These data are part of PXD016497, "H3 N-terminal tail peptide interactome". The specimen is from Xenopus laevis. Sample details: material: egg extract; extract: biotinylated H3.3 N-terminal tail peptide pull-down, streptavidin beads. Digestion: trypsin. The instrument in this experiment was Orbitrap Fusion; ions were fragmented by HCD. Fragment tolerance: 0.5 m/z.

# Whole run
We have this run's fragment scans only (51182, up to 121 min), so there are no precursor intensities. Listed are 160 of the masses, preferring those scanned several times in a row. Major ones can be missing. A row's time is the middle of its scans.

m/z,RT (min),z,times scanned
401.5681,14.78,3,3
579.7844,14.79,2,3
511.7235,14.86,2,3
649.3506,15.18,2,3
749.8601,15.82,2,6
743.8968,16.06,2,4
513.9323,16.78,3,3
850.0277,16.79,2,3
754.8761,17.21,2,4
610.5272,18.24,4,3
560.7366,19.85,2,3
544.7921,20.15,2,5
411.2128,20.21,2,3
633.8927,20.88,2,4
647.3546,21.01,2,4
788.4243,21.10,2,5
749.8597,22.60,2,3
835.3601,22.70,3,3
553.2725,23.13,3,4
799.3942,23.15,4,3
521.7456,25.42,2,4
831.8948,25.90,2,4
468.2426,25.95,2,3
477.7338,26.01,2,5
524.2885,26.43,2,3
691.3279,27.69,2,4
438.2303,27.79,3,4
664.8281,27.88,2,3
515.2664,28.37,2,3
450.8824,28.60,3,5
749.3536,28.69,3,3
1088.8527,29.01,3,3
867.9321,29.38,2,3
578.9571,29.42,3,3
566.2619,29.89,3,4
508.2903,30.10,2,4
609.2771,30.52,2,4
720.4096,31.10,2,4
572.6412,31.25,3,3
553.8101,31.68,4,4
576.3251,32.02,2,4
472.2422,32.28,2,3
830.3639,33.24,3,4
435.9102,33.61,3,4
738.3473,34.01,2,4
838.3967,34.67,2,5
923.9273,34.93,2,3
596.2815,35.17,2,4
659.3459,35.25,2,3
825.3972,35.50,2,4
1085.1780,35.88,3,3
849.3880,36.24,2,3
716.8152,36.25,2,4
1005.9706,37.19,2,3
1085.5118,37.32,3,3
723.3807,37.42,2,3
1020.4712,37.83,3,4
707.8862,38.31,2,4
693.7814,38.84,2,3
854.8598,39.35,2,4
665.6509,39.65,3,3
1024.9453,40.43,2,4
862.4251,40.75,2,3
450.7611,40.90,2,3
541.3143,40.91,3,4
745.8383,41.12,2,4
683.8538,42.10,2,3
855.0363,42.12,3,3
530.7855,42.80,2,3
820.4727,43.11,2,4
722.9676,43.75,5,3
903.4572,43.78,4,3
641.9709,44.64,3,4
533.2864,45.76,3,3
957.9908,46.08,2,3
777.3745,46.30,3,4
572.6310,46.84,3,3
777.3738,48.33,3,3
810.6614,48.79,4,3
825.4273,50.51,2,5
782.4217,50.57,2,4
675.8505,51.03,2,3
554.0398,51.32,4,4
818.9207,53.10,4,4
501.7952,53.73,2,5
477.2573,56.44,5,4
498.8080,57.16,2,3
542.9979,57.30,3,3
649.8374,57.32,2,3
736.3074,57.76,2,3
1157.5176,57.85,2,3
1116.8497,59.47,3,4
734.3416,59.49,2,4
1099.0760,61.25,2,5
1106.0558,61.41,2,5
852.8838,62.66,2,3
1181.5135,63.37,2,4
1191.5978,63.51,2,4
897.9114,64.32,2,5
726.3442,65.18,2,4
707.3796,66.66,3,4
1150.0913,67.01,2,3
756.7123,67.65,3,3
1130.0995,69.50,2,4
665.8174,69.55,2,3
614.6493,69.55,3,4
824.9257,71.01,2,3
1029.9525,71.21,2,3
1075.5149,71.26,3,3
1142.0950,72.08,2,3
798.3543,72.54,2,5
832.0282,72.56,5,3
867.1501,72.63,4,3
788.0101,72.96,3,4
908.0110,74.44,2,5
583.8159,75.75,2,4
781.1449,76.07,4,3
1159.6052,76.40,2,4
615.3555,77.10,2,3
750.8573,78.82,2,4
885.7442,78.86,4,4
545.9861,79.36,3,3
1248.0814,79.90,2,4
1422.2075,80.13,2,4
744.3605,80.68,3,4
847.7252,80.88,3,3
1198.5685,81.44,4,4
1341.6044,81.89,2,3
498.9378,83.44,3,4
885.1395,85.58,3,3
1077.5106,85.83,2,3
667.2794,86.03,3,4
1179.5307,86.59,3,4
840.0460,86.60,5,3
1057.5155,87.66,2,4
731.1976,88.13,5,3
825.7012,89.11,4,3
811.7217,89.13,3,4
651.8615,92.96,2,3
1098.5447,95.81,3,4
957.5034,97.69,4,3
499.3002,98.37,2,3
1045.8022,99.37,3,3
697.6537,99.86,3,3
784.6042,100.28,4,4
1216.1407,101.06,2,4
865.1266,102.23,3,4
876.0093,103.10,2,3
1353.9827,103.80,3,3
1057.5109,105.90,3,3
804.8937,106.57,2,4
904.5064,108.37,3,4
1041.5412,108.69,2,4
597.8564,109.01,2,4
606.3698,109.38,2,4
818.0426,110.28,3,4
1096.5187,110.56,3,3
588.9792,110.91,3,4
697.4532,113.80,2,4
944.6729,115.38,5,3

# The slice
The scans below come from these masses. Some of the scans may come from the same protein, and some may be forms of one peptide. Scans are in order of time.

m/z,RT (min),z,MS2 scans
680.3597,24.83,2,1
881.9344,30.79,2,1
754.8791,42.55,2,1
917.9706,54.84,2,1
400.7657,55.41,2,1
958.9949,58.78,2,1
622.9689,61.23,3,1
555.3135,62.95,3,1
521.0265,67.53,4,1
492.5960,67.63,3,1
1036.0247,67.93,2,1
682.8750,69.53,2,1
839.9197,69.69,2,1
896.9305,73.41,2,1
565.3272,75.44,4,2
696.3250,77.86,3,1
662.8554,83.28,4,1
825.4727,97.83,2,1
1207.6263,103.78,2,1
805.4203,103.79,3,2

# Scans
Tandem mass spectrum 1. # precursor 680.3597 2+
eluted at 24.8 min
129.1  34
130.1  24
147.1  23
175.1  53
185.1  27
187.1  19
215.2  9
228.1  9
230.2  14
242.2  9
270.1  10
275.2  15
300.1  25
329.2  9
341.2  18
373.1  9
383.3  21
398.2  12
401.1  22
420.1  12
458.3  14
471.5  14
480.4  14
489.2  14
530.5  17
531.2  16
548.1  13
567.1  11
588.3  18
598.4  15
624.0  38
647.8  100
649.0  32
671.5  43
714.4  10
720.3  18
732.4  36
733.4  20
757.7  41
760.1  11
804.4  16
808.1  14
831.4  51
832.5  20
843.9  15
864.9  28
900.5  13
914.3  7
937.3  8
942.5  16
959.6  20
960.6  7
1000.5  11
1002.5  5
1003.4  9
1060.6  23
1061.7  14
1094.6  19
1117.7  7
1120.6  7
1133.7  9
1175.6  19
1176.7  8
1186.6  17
Proposed peptides:
1. [+42.0106]-AADTQVQDTLKK: very high
Labelled peaks: 129.1 -> y1-18, 147.1 -> y1, 185.1 -> b2, 275.2 -> y2, 300.1 -> b3, 373.1 -> a4, 401.1 -> b4, 480.4 -> y8^2, 489.2 -> y4, 588.3 -> y10^2, 624.0 -> y11^2, 671.5 -> precursor-18^2, 714.4 -> y6-18, 732.4 -> y6, 733.4 -> y6 M+1, 831.4 -> y7, 832.5 -> y7 M+1, 942.5 -> y8-17, 959.6 -> y8, 960.6 -> y8 M+1, 1060.6 -> y9, 1061.7 -> y9 M+1, 1175.6 -> y10, 1176.7 -> y10 M+1

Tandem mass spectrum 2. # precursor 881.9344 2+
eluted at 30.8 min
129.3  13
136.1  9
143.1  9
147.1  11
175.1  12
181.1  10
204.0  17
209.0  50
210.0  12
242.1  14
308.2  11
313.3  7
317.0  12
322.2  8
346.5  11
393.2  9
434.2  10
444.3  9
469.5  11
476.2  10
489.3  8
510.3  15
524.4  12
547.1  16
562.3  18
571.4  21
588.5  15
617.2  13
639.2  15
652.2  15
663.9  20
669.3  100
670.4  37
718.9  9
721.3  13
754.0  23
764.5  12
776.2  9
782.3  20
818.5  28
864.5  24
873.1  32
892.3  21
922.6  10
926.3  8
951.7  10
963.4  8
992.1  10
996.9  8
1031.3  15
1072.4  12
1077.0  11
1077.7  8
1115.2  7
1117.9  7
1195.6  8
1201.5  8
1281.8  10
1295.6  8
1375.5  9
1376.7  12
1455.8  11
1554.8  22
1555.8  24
Proposed peptides:
1. HAVSSDTEVFQGTSLGK: very high
Labelled peaks: 147.1 -> y1, 181.1 -> a2, 204.0 -> y2, 209.0 -> b2, 308.2 -> b3, 317.0 -> y3, 562.3 -> y6, 873.1 -> precursor-18^2, 926.3 -> b9, 1201.5 -> b11, 1281.8 -> y12, 1455.8 -> y14, 1554.8 -> y15, 1555.8 -> y15 M+1

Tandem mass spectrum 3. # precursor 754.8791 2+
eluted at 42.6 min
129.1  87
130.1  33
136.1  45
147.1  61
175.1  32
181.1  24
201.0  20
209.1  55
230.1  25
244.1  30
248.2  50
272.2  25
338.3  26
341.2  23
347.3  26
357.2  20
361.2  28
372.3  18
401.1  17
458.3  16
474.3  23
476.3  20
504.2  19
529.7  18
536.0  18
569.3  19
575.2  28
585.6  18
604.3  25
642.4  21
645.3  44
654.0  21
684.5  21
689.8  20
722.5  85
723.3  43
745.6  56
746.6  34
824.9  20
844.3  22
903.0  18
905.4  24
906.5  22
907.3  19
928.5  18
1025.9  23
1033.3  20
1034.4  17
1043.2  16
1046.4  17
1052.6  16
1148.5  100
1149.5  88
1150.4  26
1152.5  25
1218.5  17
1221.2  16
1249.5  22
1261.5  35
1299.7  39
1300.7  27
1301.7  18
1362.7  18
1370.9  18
Proposed peptides:
1. MRAGNDLFQDITK: very high
Labelled peaks: 129.1 -> y1-18, 147.1 -> y1, 230.1 -> y2-18, 248.2 -> y2, 341.2 -> b3-18, 361.2 -> y3, 458.3 -> y4-18, 476.3 -> y4, 604.3 -> y5, 645.3 -> b6, 745.6 -> precursor-18^2, 905.4 -> b8, 1033.3 -> b9, 1034.4 -> b9 M+1, 1148.5 -> b10, 1149.5 -> b10 M+1, 1261.5 -> b11, 1362.7 -> b12

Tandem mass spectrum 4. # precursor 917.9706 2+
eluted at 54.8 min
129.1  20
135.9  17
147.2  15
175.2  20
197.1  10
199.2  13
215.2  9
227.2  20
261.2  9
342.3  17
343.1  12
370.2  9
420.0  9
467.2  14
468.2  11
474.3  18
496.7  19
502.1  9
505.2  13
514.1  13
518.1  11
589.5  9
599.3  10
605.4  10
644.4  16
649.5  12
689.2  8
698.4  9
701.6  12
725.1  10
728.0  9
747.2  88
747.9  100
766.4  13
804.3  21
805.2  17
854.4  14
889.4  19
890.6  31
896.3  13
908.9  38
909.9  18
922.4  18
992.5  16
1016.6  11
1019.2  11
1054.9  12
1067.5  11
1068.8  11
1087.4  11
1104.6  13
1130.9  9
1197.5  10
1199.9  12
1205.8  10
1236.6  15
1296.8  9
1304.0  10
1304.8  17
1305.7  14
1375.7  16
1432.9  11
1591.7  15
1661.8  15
Proposed peptides:
1. ILDTASLEMLNESSRR: high
Labelled peaks: 175.2 -> y1, 199.2 -> a2, 227.2 -> b2, 342.3 -> b3, 496.7 -> y8^2, 505.2 -> y4, 514.1 -> b5, 747.2 -> y13^2, 908.9 -> precursor-18^2, 992.5 -> y8, 1087.4 -> b10, 1104.6 -> y9-17, 1375.7 -> y12-17, 1591.7 -> y14-17

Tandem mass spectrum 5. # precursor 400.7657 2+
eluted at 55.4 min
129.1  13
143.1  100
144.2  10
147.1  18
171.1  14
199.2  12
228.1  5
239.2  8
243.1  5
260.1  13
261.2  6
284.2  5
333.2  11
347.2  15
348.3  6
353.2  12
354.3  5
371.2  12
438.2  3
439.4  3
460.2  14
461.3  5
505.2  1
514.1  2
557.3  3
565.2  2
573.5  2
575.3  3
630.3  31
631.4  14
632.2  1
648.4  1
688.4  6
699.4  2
Proposed peptides:
1. GLGILSLK: high
Labelled peaks: 129.1 -> y1-18, 143.1 -> a2, 147.1 -> y1, 171.1 -> b2, 228.1 -> b3, 243.1 -> y2-17, 260.1 -> y2, 347.2 -> y3, 460.2 -> y4, 461.3 -> y4 M+1, 630.3 -> y6, 631.4 -> y6 M+1

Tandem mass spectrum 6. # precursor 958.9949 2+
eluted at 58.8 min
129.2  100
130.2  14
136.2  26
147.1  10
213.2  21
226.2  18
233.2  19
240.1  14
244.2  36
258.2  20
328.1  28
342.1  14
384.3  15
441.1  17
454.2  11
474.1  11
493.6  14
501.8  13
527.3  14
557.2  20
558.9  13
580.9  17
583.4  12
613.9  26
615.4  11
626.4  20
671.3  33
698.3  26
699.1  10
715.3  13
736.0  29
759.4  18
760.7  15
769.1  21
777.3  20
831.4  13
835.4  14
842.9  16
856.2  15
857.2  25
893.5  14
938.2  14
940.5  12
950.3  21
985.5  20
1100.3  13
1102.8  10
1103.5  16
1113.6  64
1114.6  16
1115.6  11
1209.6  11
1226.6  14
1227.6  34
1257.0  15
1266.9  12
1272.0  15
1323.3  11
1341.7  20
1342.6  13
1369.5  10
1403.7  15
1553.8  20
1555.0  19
Proposed peptides:
1. KIAAQADSAEQIDETILT: very high
Labelled peaks: 233.2 -> y2, 384.3 -> b4, 557.2 -> b11^2, 583.4 -> b6, 613.9 -> b12^2, 671.3 -> b13^2, 698.3 -> b7, 699.1 -> b7 M+1, 736.0 -> b14^2, 950.3 -> precursor-18^2, 985.5 -> b10, 1113.6 -> b11, 1209.6 -> b12-17, 1226.6 -> b12, 1341.7 -> b13, 1342.6 -> b13 M+1, 1553.8 -> b15-18, 1555.0 -> b15-18 M+1

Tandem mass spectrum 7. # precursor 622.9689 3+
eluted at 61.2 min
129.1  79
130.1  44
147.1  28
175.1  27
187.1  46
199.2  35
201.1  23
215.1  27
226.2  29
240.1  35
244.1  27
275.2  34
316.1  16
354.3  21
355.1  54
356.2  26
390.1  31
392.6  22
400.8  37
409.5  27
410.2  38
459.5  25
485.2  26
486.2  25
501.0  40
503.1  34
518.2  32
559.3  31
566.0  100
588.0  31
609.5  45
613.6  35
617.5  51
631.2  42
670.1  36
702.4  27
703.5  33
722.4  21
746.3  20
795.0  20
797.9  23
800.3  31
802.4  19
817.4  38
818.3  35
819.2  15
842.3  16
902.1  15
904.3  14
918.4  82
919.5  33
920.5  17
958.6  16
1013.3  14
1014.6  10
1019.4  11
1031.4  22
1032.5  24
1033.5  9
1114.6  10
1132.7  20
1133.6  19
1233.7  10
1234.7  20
Proposed peptides:
1. QQDMMTTLTDAIQDKK: very high
Labelled peaks: 129.1 -> y1-18 or b2^2, 147.1 -> y1, 275.2 -> y2, 316.1 -> y5^2, 390.1 -> y3, 503.1 -> b4, 518.2 -> y4, 617.5 -> y11^2, 631.2 -> y5, 702.4 -> y6, 817.4 -> y7, 918.4 -> y8, 919.5 -> y8 M+1, 1031.4 -> y9, 1132.7 -> y10, 1233.7 -> y11

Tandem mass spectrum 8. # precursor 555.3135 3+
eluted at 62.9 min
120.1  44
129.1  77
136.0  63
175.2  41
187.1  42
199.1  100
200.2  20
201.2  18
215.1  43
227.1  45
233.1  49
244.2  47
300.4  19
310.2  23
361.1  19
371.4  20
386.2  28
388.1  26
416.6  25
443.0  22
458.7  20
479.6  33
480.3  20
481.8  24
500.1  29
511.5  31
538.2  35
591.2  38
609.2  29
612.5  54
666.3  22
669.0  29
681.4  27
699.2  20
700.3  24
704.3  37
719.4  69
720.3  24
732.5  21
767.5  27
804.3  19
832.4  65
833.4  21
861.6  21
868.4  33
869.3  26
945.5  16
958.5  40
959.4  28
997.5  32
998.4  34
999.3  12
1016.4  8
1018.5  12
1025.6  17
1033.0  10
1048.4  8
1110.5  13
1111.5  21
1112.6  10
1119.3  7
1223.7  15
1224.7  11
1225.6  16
Proposed peptides:
1. LLTLLLESDKYAER: very high
Labelled peaks: 136.0 -> Imm-Y, 175.2 -> y1, 199.1 -> a2, 227.1 -> b2, 310.2 -> b3-18, 480.3 -> y12^3, 500.1 -> b9^2, 538.2 -> y4, 612.5 -> y10^2, 666.3 -> y5, 669.0 -> y11^2, 719.4 -> y12^2, 868.4 -> y7, 997.5 -> y8, 998.4 -> b9, 999.3 -> b9 M+1, 1110.5 -> y9, 1223.7 -> y10, 1224.7 -> y10 M+1

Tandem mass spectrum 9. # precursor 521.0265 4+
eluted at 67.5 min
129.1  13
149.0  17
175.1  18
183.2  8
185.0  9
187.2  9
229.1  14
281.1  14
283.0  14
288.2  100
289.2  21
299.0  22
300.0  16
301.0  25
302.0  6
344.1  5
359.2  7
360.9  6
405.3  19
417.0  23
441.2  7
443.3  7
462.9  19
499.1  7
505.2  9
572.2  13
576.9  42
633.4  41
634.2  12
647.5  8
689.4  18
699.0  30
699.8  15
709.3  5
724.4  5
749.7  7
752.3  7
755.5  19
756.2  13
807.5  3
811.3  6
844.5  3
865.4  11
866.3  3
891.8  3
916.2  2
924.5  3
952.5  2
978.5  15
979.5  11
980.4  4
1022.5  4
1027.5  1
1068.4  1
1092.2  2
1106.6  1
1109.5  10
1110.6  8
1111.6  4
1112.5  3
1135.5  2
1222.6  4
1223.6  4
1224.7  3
Proposed peptides:
1. LDAGSQLMLIDDLHRDIR: very high
Labelled peaks: 175.1 -> y1, 229.1 -> b2, 288.2 -> y2, 405.3 -> y6^2, 462.9 -> y7^2, 572.2 -> b6, 576.9 -> y9^2, 633.4 -> y10^2, 699.0 -> y11^2, 755.5 -> y12^2, 924.5 -> y7, 1022.5 -> y8-17, 1135.5 -> y9-17

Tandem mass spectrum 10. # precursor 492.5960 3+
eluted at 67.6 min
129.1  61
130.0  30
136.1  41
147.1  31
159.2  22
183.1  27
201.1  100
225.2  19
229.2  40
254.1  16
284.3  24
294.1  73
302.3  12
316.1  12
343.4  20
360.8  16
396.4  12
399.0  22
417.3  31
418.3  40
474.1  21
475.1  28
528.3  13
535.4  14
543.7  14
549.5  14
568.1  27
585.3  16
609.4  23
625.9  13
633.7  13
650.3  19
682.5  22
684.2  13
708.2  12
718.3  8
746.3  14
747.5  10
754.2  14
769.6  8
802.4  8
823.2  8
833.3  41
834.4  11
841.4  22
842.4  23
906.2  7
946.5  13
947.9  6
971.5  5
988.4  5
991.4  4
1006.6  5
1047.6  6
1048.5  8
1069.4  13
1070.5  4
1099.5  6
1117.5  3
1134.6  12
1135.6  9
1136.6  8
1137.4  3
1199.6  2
Proposed peptides:
1. LDISTISHSIDFK: very high
Labelled peaks: 129.1 -> y1-18, 147.1 -> y1, 201.1 -> a2, 229.2 -> b2, 294.1 -> y2, 417.3 -> y7^2, 474.1 -> y8^2, 568.1 -> y10^2, 609.4 -> y5, 746.3 -> y6, 833.3 -> y7, 834.4 -> y7 M+1, 946.5 -> y8, 1047.6 -> y9, 1117.5 -> y10-17, 1134.6 -> y10, 1135.6 -> y10 M+1

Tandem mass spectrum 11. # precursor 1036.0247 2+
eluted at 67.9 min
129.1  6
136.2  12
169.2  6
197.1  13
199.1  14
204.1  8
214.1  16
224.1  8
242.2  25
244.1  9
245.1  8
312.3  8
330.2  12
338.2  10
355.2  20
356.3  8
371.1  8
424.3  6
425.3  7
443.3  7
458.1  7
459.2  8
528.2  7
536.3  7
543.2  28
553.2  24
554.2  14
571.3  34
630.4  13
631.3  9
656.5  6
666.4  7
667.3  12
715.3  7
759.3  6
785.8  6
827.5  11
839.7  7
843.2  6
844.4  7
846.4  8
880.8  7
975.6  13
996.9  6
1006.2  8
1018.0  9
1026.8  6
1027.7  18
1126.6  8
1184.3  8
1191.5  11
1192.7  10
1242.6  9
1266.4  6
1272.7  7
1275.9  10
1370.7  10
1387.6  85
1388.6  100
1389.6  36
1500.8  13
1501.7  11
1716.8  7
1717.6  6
Proposed peptides:
1. QLISEIPVTDSEESPELGK: very high
Labelled peaks: 129.1 -> y1-18, 204.1 -> y2, 214.1 -> a2, 224.1 -> b2-18, 242.2 -> b2, 338.2 -> b3-17, 355.2 -> b3, 424.3 -> b4-18, 425.3 -> b4-17, 543.2 -> y5 or a5, 553.2 -> b5-18, 571.3 -> b5, 630.4 -> y6, 656.5 -> a6, 666.4 -> b6-18, 667.3 -> b6-17, 759.3 -> y7, 975.6 -> y9, 1191.5 -> y11, 1192.7 -> y11 M+1, 1272.7 -> y12-18, 1370.7 -> y13-17, 1387.6 -> y13, 1500.8 -> y14, 1501.7 -> y14 M+1, 1716.8 -> y16, 1717.6 -> y16 M+1

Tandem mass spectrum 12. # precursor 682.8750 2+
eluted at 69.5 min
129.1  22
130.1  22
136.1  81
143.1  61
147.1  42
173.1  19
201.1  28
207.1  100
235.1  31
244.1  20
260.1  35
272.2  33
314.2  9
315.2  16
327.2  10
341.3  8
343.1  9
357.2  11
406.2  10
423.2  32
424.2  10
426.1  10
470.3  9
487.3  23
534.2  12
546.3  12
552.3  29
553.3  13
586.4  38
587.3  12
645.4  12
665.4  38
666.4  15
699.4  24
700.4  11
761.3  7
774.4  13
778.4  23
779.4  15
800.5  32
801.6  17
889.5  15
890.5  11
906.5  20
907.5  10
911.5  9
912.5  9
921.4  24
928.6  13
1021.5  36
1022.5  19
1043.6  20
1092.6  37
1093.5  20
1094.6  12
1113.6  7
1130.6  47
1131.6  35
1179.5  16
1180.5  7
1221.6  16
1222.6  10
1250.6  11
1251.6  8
Proposed peptides:
1. AYSDQTIVNLLK: very high
Labelled peaks: 129.1 -> y1-18, 130.1 -> y1-17, 136.1 -> Imm-Y, 147.1 -> y1, 207.1 -> a2, 235.1 -> b2, 260.1 -> y2, 341.3 -> y6-18^2, 470.3 -> y4-17, 487.3 -> y4, 586.4 -> y5, 587.3 -> y5 M+1, 699.4 -> y6, 700.4 -> y6 M+1, 761.3 -> b7-18, 800.5 -> y7, 801.6 -> y7 M+1, 911.5 -> y8-17, 928.6 -> y8, 1043.6 -> y9, 1113.6 -> y10-17, 1130.6 -> y10, 1131.6 -> y10 M+1

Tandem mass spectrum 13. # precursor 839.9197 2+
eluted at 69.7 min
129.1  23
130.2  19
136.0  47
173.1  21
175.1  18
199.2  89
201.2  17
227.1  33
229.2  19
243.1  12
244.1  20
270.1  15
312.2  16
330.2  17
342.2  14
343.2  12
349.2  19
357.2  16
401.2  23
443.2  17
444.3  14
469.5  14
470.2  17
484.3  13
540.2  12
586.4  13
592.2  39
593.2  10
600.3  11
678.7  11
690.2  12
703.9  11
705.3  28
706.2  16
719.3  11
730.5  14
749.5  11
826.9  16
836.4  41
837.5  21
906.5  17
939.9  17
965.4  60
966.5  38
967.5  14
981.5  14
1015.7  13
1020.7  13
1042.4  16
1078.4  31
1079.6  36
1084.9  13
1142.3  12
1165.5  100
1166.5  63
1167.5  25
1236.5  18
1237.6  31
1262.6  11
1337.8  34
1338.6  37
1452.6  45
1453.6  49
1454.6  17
Relative to scan 4, this peptide measures about 156.10 Da lighter. Recurring here: scan 4's b2, b3 and y1. Moved by the same mass: scan 4's y4 to 349.2 (y3 here), y8 to 836.4 (y7 here).
Proposed peptides:
1. ILDTASLEMLNESSR: very high
Labelled peaks: 175.1 -> y1, 199.2 -> a2, 227.1 -> b2, 244.1 -> y2-18, 342.2 -> b3, 349.2 -> y3, 443.2 -> b4, 540.2 -> y9^2, 592.2 -> y5, 593.2 -> y5 M+1, 705.3 -> y6, 706.2 -> y6 M+1, 836.4 -> y7, 837.5 -> y7 M+1, 965.4 -> y8, 966.5 -> y8 M+1, 1078.4 -> y9, 1165.5 -> y10, 1166.5 -> y10 M+1, 1236.5 -> y11, 1337.8 -> y12, 1452.6 -> y13, 1453.6 -> y13 M+1

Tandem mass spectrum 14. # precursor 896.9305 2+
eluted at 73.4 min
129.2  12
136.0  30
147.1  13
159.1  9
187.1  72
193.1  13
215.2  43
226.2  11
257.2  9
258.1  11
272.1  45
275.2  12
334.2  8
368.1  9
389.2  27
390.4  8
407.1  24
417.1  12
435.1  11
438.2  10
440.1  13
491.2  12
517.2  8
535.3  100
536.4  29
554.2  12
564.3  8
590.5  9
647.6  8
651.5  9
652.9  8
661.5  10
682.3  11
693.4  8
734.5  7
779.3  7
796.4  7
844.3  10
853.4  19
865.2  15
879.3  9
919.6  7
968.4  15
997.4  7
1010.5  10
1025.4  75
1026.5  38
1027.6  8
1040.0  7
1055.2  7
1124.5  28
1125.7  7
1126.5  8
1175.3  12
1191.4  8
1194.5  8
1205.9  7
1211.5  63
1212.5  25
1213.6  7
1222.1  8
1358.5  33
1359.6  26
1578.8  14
Proposed peptides:
1. TLGYFSVGDGNFPYQK: very high
Labelled peaks: 129.2 -> y1-18, 136.0 -> Imm-Y, 147.1 -> y1, 187.1 -> a2, 215.2 -> b2, 257.2 -> y2-18, 258.1 -> y2-17, 272.1 -> b3, 275.2 -> y2, 407.1 -> a4, 417.1 -> b4-18, 435.1 -> b4, 438.2 -> y3, 517.2 -> y4-18, 535.3 -> y4, 536.4 -> y4 M+1, 564.3 -> b5-18, 682.3 -> y5, 779.3 -> y6-17, 796.4 -> y6, 853.4 -> y7, 968.4 -> y8, 997.4 -> b10, 1025.4 -> y9, 1026.5 -> y9 M+1, 1124.5 -> y10, 1125.7 -> y10 M+1, 1194.5 -> y11-17, 1211.5 -> y11, 1212.5 -> y11 M+1, 1358.5 -> y12, 1359.6 -> y12 M+1, 1578.8 -> y14

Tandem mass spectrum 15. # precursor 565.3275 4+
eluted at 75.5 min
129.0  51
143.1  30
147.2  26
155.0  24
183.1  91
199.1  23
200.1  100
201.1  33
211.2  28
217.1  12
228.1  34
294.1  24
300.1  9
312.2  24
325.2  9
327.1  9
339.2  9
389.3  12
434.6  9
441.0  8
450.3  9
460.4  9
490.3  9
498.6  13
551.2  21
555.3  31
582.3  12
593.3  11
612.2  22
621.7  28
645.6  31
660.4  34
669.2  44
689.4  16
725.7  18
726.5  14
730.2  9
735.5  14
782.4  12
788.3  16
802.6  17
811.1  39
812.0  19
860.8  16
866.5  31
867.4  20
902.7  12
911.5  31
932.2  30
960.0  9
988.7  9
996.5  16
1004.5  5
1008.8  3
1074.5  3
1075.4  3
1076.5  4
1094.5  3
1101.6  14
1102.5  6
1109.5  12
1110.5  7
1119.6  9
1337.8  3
Proposed peptides:
1. NLPLTVGNLNLLEHEVLNKK: very high
Labelled peaks: 129.0 -> y1-18, 147.2 -> y1, 200.1 -> a2, 228.1 -> b2, 325.2 -> b3, 389.3 -> y3, 434.6 -> y7^2, 555.3 -> y9^2, 612.2 -> y10^2, 645.6 -> y17^3, 669.2 -> y11^2, 725.7 -> y12^2, 782.4 -> y13^2, 811.1 -> y14^2, 860.8 -> y15^2, 911.5 -> y16^2, 996.5 -> y8, 1109.5 -> y9, 1110.5 -> y9 M+1

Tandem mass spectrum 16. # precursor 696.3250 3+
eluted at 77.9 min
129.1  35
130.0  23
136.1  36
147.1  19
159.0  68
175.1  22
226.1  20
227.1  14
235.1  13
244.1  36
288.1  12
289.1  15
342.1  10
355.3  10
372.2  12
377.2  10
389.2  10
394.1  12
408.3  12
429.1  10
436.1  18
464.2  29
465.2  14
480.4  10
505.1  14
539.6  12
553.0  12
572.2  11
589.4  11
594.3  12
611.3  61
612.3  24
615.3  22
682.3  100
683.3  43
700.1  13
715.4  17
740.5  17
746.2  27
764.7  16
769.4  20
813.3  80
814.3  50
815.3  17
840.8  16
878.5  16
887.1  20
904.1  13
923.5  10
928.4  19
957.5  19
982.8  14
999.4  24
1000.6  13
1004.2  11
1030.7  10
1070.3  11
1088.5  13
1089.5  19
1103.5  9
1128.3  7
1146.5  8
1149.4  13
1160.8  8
Proposed peptides:
1. LKEEDMVNEWMAFSTTR: very high
Labelled peaks: 159.0 -> Imm-W, 175.1 -> y1, 377.2 -> y3, 464.2 -> y4, 480.4 -> b8^2, 611.3 -> y5, 612.3 -> y5 M+1, 615.3 -> b5, 682.3 -> y6, 683.3 -> y6 M+1, 746.2 -> b6, 813.3 -> y7, 814.3 -> y7 M+1, 923.5 -> y15^2, 999.4 -> y8, 1000.6 -> y8 M+1, 1088.5 -> b9, 1128.3 -> y9

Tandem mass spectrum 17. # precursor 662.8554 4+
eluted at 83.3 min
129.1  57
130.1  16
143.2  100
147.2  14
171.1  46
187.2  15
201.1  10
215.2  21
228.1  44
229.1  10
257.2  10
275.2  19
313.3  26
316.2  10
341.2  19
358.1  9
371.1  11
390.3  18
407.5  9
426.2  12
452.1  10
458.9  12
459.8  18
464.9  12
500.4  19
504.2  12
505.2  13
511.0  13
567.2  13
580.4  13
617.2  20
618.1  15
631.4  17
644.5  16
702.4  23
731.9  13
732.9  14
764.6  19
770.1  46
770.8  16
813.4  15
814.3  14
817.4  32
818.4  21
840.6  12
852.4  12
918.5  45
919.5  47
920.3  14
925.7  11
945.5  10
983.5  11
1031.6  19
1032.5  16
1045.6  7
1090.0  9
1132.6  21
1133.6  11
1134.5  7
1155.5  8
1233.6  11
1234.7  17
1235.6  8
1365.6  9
Compared with scan 7, the neutral mass is about 781.51 Da heavier. Recurring here: scan 7's y5, y5^2, y6, y7, y8, y9, y10 and y11.
Proposed peptides:
1. GLGILSLKQQDMMTTLTDAIQDKK: very high
Labelled peaks: 129.1 -> y1-18, 143.2 -> a2, 147.2 -> y1, 171.1 -> b2, 228.1 -> b3, 257.2 -> y2-18, 275.2 -> y2, 313.3 -> a4, 316.2 -> y5^2, 341.2 -> b4, 390.3 -> y3, 426.2 -> a5, 459.8 -> y8^2, 580.4 -> y15^3, 631.4 -> y5, 702.4 -> y6, 770.1 -> y20^3, 817.4 -> y7, 818.4 -> y7 M+1, 918.5 -> y8, 1031.6 -> y9, 1032.5 -> y9 M+1, 1045.6 -> y18-18^2, 1132.6 -> y10, 1133.6 -> y10 M+1, 1233.6 -> y11

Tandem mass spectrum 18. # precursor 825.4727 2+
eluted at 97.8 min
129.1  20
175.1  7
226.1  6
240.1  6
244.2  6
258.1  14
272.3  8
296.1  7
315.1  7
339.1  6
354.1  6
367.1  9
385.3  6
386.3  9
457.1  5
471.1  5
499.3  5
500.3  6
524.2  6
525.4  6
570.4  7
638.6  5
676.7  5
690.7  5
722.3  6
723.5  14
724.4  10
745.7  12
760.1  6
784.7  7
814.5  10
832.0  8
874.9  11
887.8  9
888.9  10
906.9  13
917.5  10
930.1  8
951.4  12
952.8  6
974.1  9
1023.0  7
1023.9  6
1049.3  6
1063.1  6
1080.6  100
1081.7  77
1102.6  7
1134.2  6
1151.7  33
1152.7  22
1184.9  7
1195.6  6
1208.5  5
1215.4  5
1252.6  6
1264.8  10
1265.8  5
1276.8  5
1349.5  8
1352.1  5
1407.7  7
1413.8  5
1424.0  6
Proposed peptides:
1. AGEQLAPFLPQLIPR: very high
Labelled peaks: 129.1 -> b2, 175.1 -> y1, 240.1 -> b3-18, 258.1 -> b3, 272.3 -> y2, 367.1 -> y3-18, 385.3 -> y3, 386.3 -> b4, 471.1 -> a5, 499.3 -> b5, 570.4 -> b6, 723.5 -> y6, 814.5 -> b8, 1080.6 -> y9, 1081.7 -> y9 M+1, 1151.7 -> y10, 1264.8 -> y11

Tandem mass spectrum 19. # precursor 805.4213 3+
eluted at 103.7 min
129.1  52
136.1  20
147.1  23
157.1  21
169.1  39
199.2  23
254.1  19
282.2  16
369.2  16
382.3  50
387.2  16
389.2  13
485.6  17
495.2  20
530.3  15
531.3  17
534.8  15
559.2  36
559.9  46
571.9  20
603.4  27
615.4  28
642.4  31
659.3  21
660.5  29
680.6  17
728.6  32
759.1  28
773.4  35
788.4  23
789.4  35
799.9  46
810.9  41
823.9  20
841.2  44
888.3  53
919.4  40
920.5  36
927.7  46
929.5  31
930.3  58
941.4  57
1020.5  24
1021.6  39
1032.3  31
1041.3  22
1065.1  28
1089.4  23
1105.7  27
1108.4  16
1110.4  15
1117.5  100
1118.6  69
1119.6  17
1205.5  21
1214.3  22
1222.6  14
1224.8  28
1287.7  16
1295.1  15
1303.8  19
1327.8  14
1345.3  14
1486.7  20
Proposed peptides:
1. GVPGVQIFMPALSPTMEEGNIVK: high
Labelled peaks: 129.1 -> a2 or y1-18, 147.1 -> y1, 157.1 -> b2, 254.1 -> b3, 530.3 -> y5, 559.2 -> y10^2, 659.3 -> y6 or y12^2, 788.4 -> y7, 919.4 -> y8, 929.5 -> b9, 1020.5 -> y9, 1117.5 -> y10, 1118.6 -> y10 M+1

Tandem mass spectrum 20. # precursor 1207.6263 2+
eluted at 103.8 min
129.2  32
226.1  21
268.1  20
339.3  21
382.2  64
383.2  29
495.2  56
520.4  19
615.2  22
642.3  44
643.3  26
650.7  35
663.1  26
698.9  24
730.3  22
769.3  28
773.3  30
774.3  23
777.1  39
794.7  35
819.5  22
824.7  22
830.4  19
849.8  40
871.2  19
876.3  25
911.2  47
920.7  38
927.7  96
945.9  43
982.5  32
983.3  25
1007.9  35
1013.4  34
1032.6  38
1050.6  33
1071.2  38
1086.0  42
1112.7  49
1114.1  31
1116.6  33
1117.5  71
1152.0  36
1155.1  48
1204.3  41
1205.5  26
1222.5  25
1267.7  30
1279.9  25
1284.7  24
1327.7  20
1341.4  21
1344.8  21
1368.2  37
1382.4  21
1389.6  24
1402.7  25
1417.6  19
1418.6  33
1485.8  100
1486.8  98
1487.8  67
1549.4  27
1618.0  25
Proposed peptides:
1. GVPGVQIFMPALSPTMEEGNIVK: low
Labelled peaks: 129.2 -> a2 or y1-18, 226.1 -> a3, 382.2 -> a5, 520.4 -> b6-18, 1117.5 -> y10, 1204.3 -> y11, 1205.5 -> y11 M+1, 1485.8 -> y14, 1486.8 -> y14 M+1

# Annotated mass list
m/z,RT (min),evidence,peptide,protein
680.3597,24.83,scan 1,[+42.0106]-AADTQVQDTLKK,a variant or close relative of gcn1.L
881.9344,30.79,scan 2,HAVSSDTEVFQGTSLGK,ecpas.L
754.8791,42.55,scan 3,MRAGNDLFQDITK,gcn1.L
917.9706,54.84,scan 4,ILDTASLEMLNESSRR,gcn1.L
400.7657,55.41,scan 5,GLGILSLK,gcn1.L
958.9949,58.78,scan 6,KIAAQADSAEQIDETILT,a variant or close relative of gcn1.L
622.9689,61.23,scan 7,QQDMMTTLTDAIQDKK,gcn1.L
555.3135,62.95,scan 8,LLTLLLESDKYAER,gcn1.L
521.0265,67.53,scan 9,LDAGSQLMLIDDLHRDIR,gcn1.L
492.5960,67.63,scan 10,LDISTISHSIDFK,parp9.L
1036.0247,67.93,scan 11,QLISEIPVTDSEESPELGK,a variant or close relative of gcn1.L
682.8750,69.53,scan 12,AYSDQTIVNLLK,gcn1.L
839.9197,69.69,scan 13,ILDTASLEMLNESSR,gcn1.L
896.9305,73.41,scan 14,TLGYFSVGDGNFPYQK,ecpas.L
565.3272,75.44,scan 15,NLPLTVGNLNLLEHEVLNKK,DNA polymerase alpha subunit B (A0A974D4I5)
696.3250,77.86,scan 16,LKEEDMVNEWMAFSTTR,DNA polymerase alpha subunit B (A0A974D4I5)
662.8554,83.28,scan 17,GLGILSLKQQDMMTTLTDAIQDKK,gcn1.L
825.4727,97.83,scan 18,AGEQLAPFLPQLIPR,ecpas.L
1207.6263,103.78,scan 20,GVPGVQIFMPALSPTMEEGNIVK (uncertain),"Dihydrolipoamide acetyltransferase component of pyruvate dehydrogenase complex (A0A974HL21), if the peptide is right"
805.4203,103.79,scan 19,GVPGVQIFMPALSPTMEEGNIVK,Dihydrolipoamide acetyltransferase component of pyruvate dehydrogenase complex (A0A974HL21)

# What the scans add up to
- Scans 1, 3, 4, 5, 6, 7, 8, 9, 11, 12, 13 and 17: 12 peptides of EIF-2-alpha kinase activator GCN1 (gcn1.L, A0A1L8I066) or of its close relatives.
- Scans 2, 14 and 18: 3 peptides of LOC100037132 protein (ecpas.L, A2RV60). These scans cover residues 867-882, 1043-1059 and 1115-1129 of its 1851 residues.
- Scans 15 and 16: 2 peptides of DNA polymerase alpha subunit B (XELAEV_18022123mg, A0A974D4I5). These scans cover residues 112-148 of its 673 residues.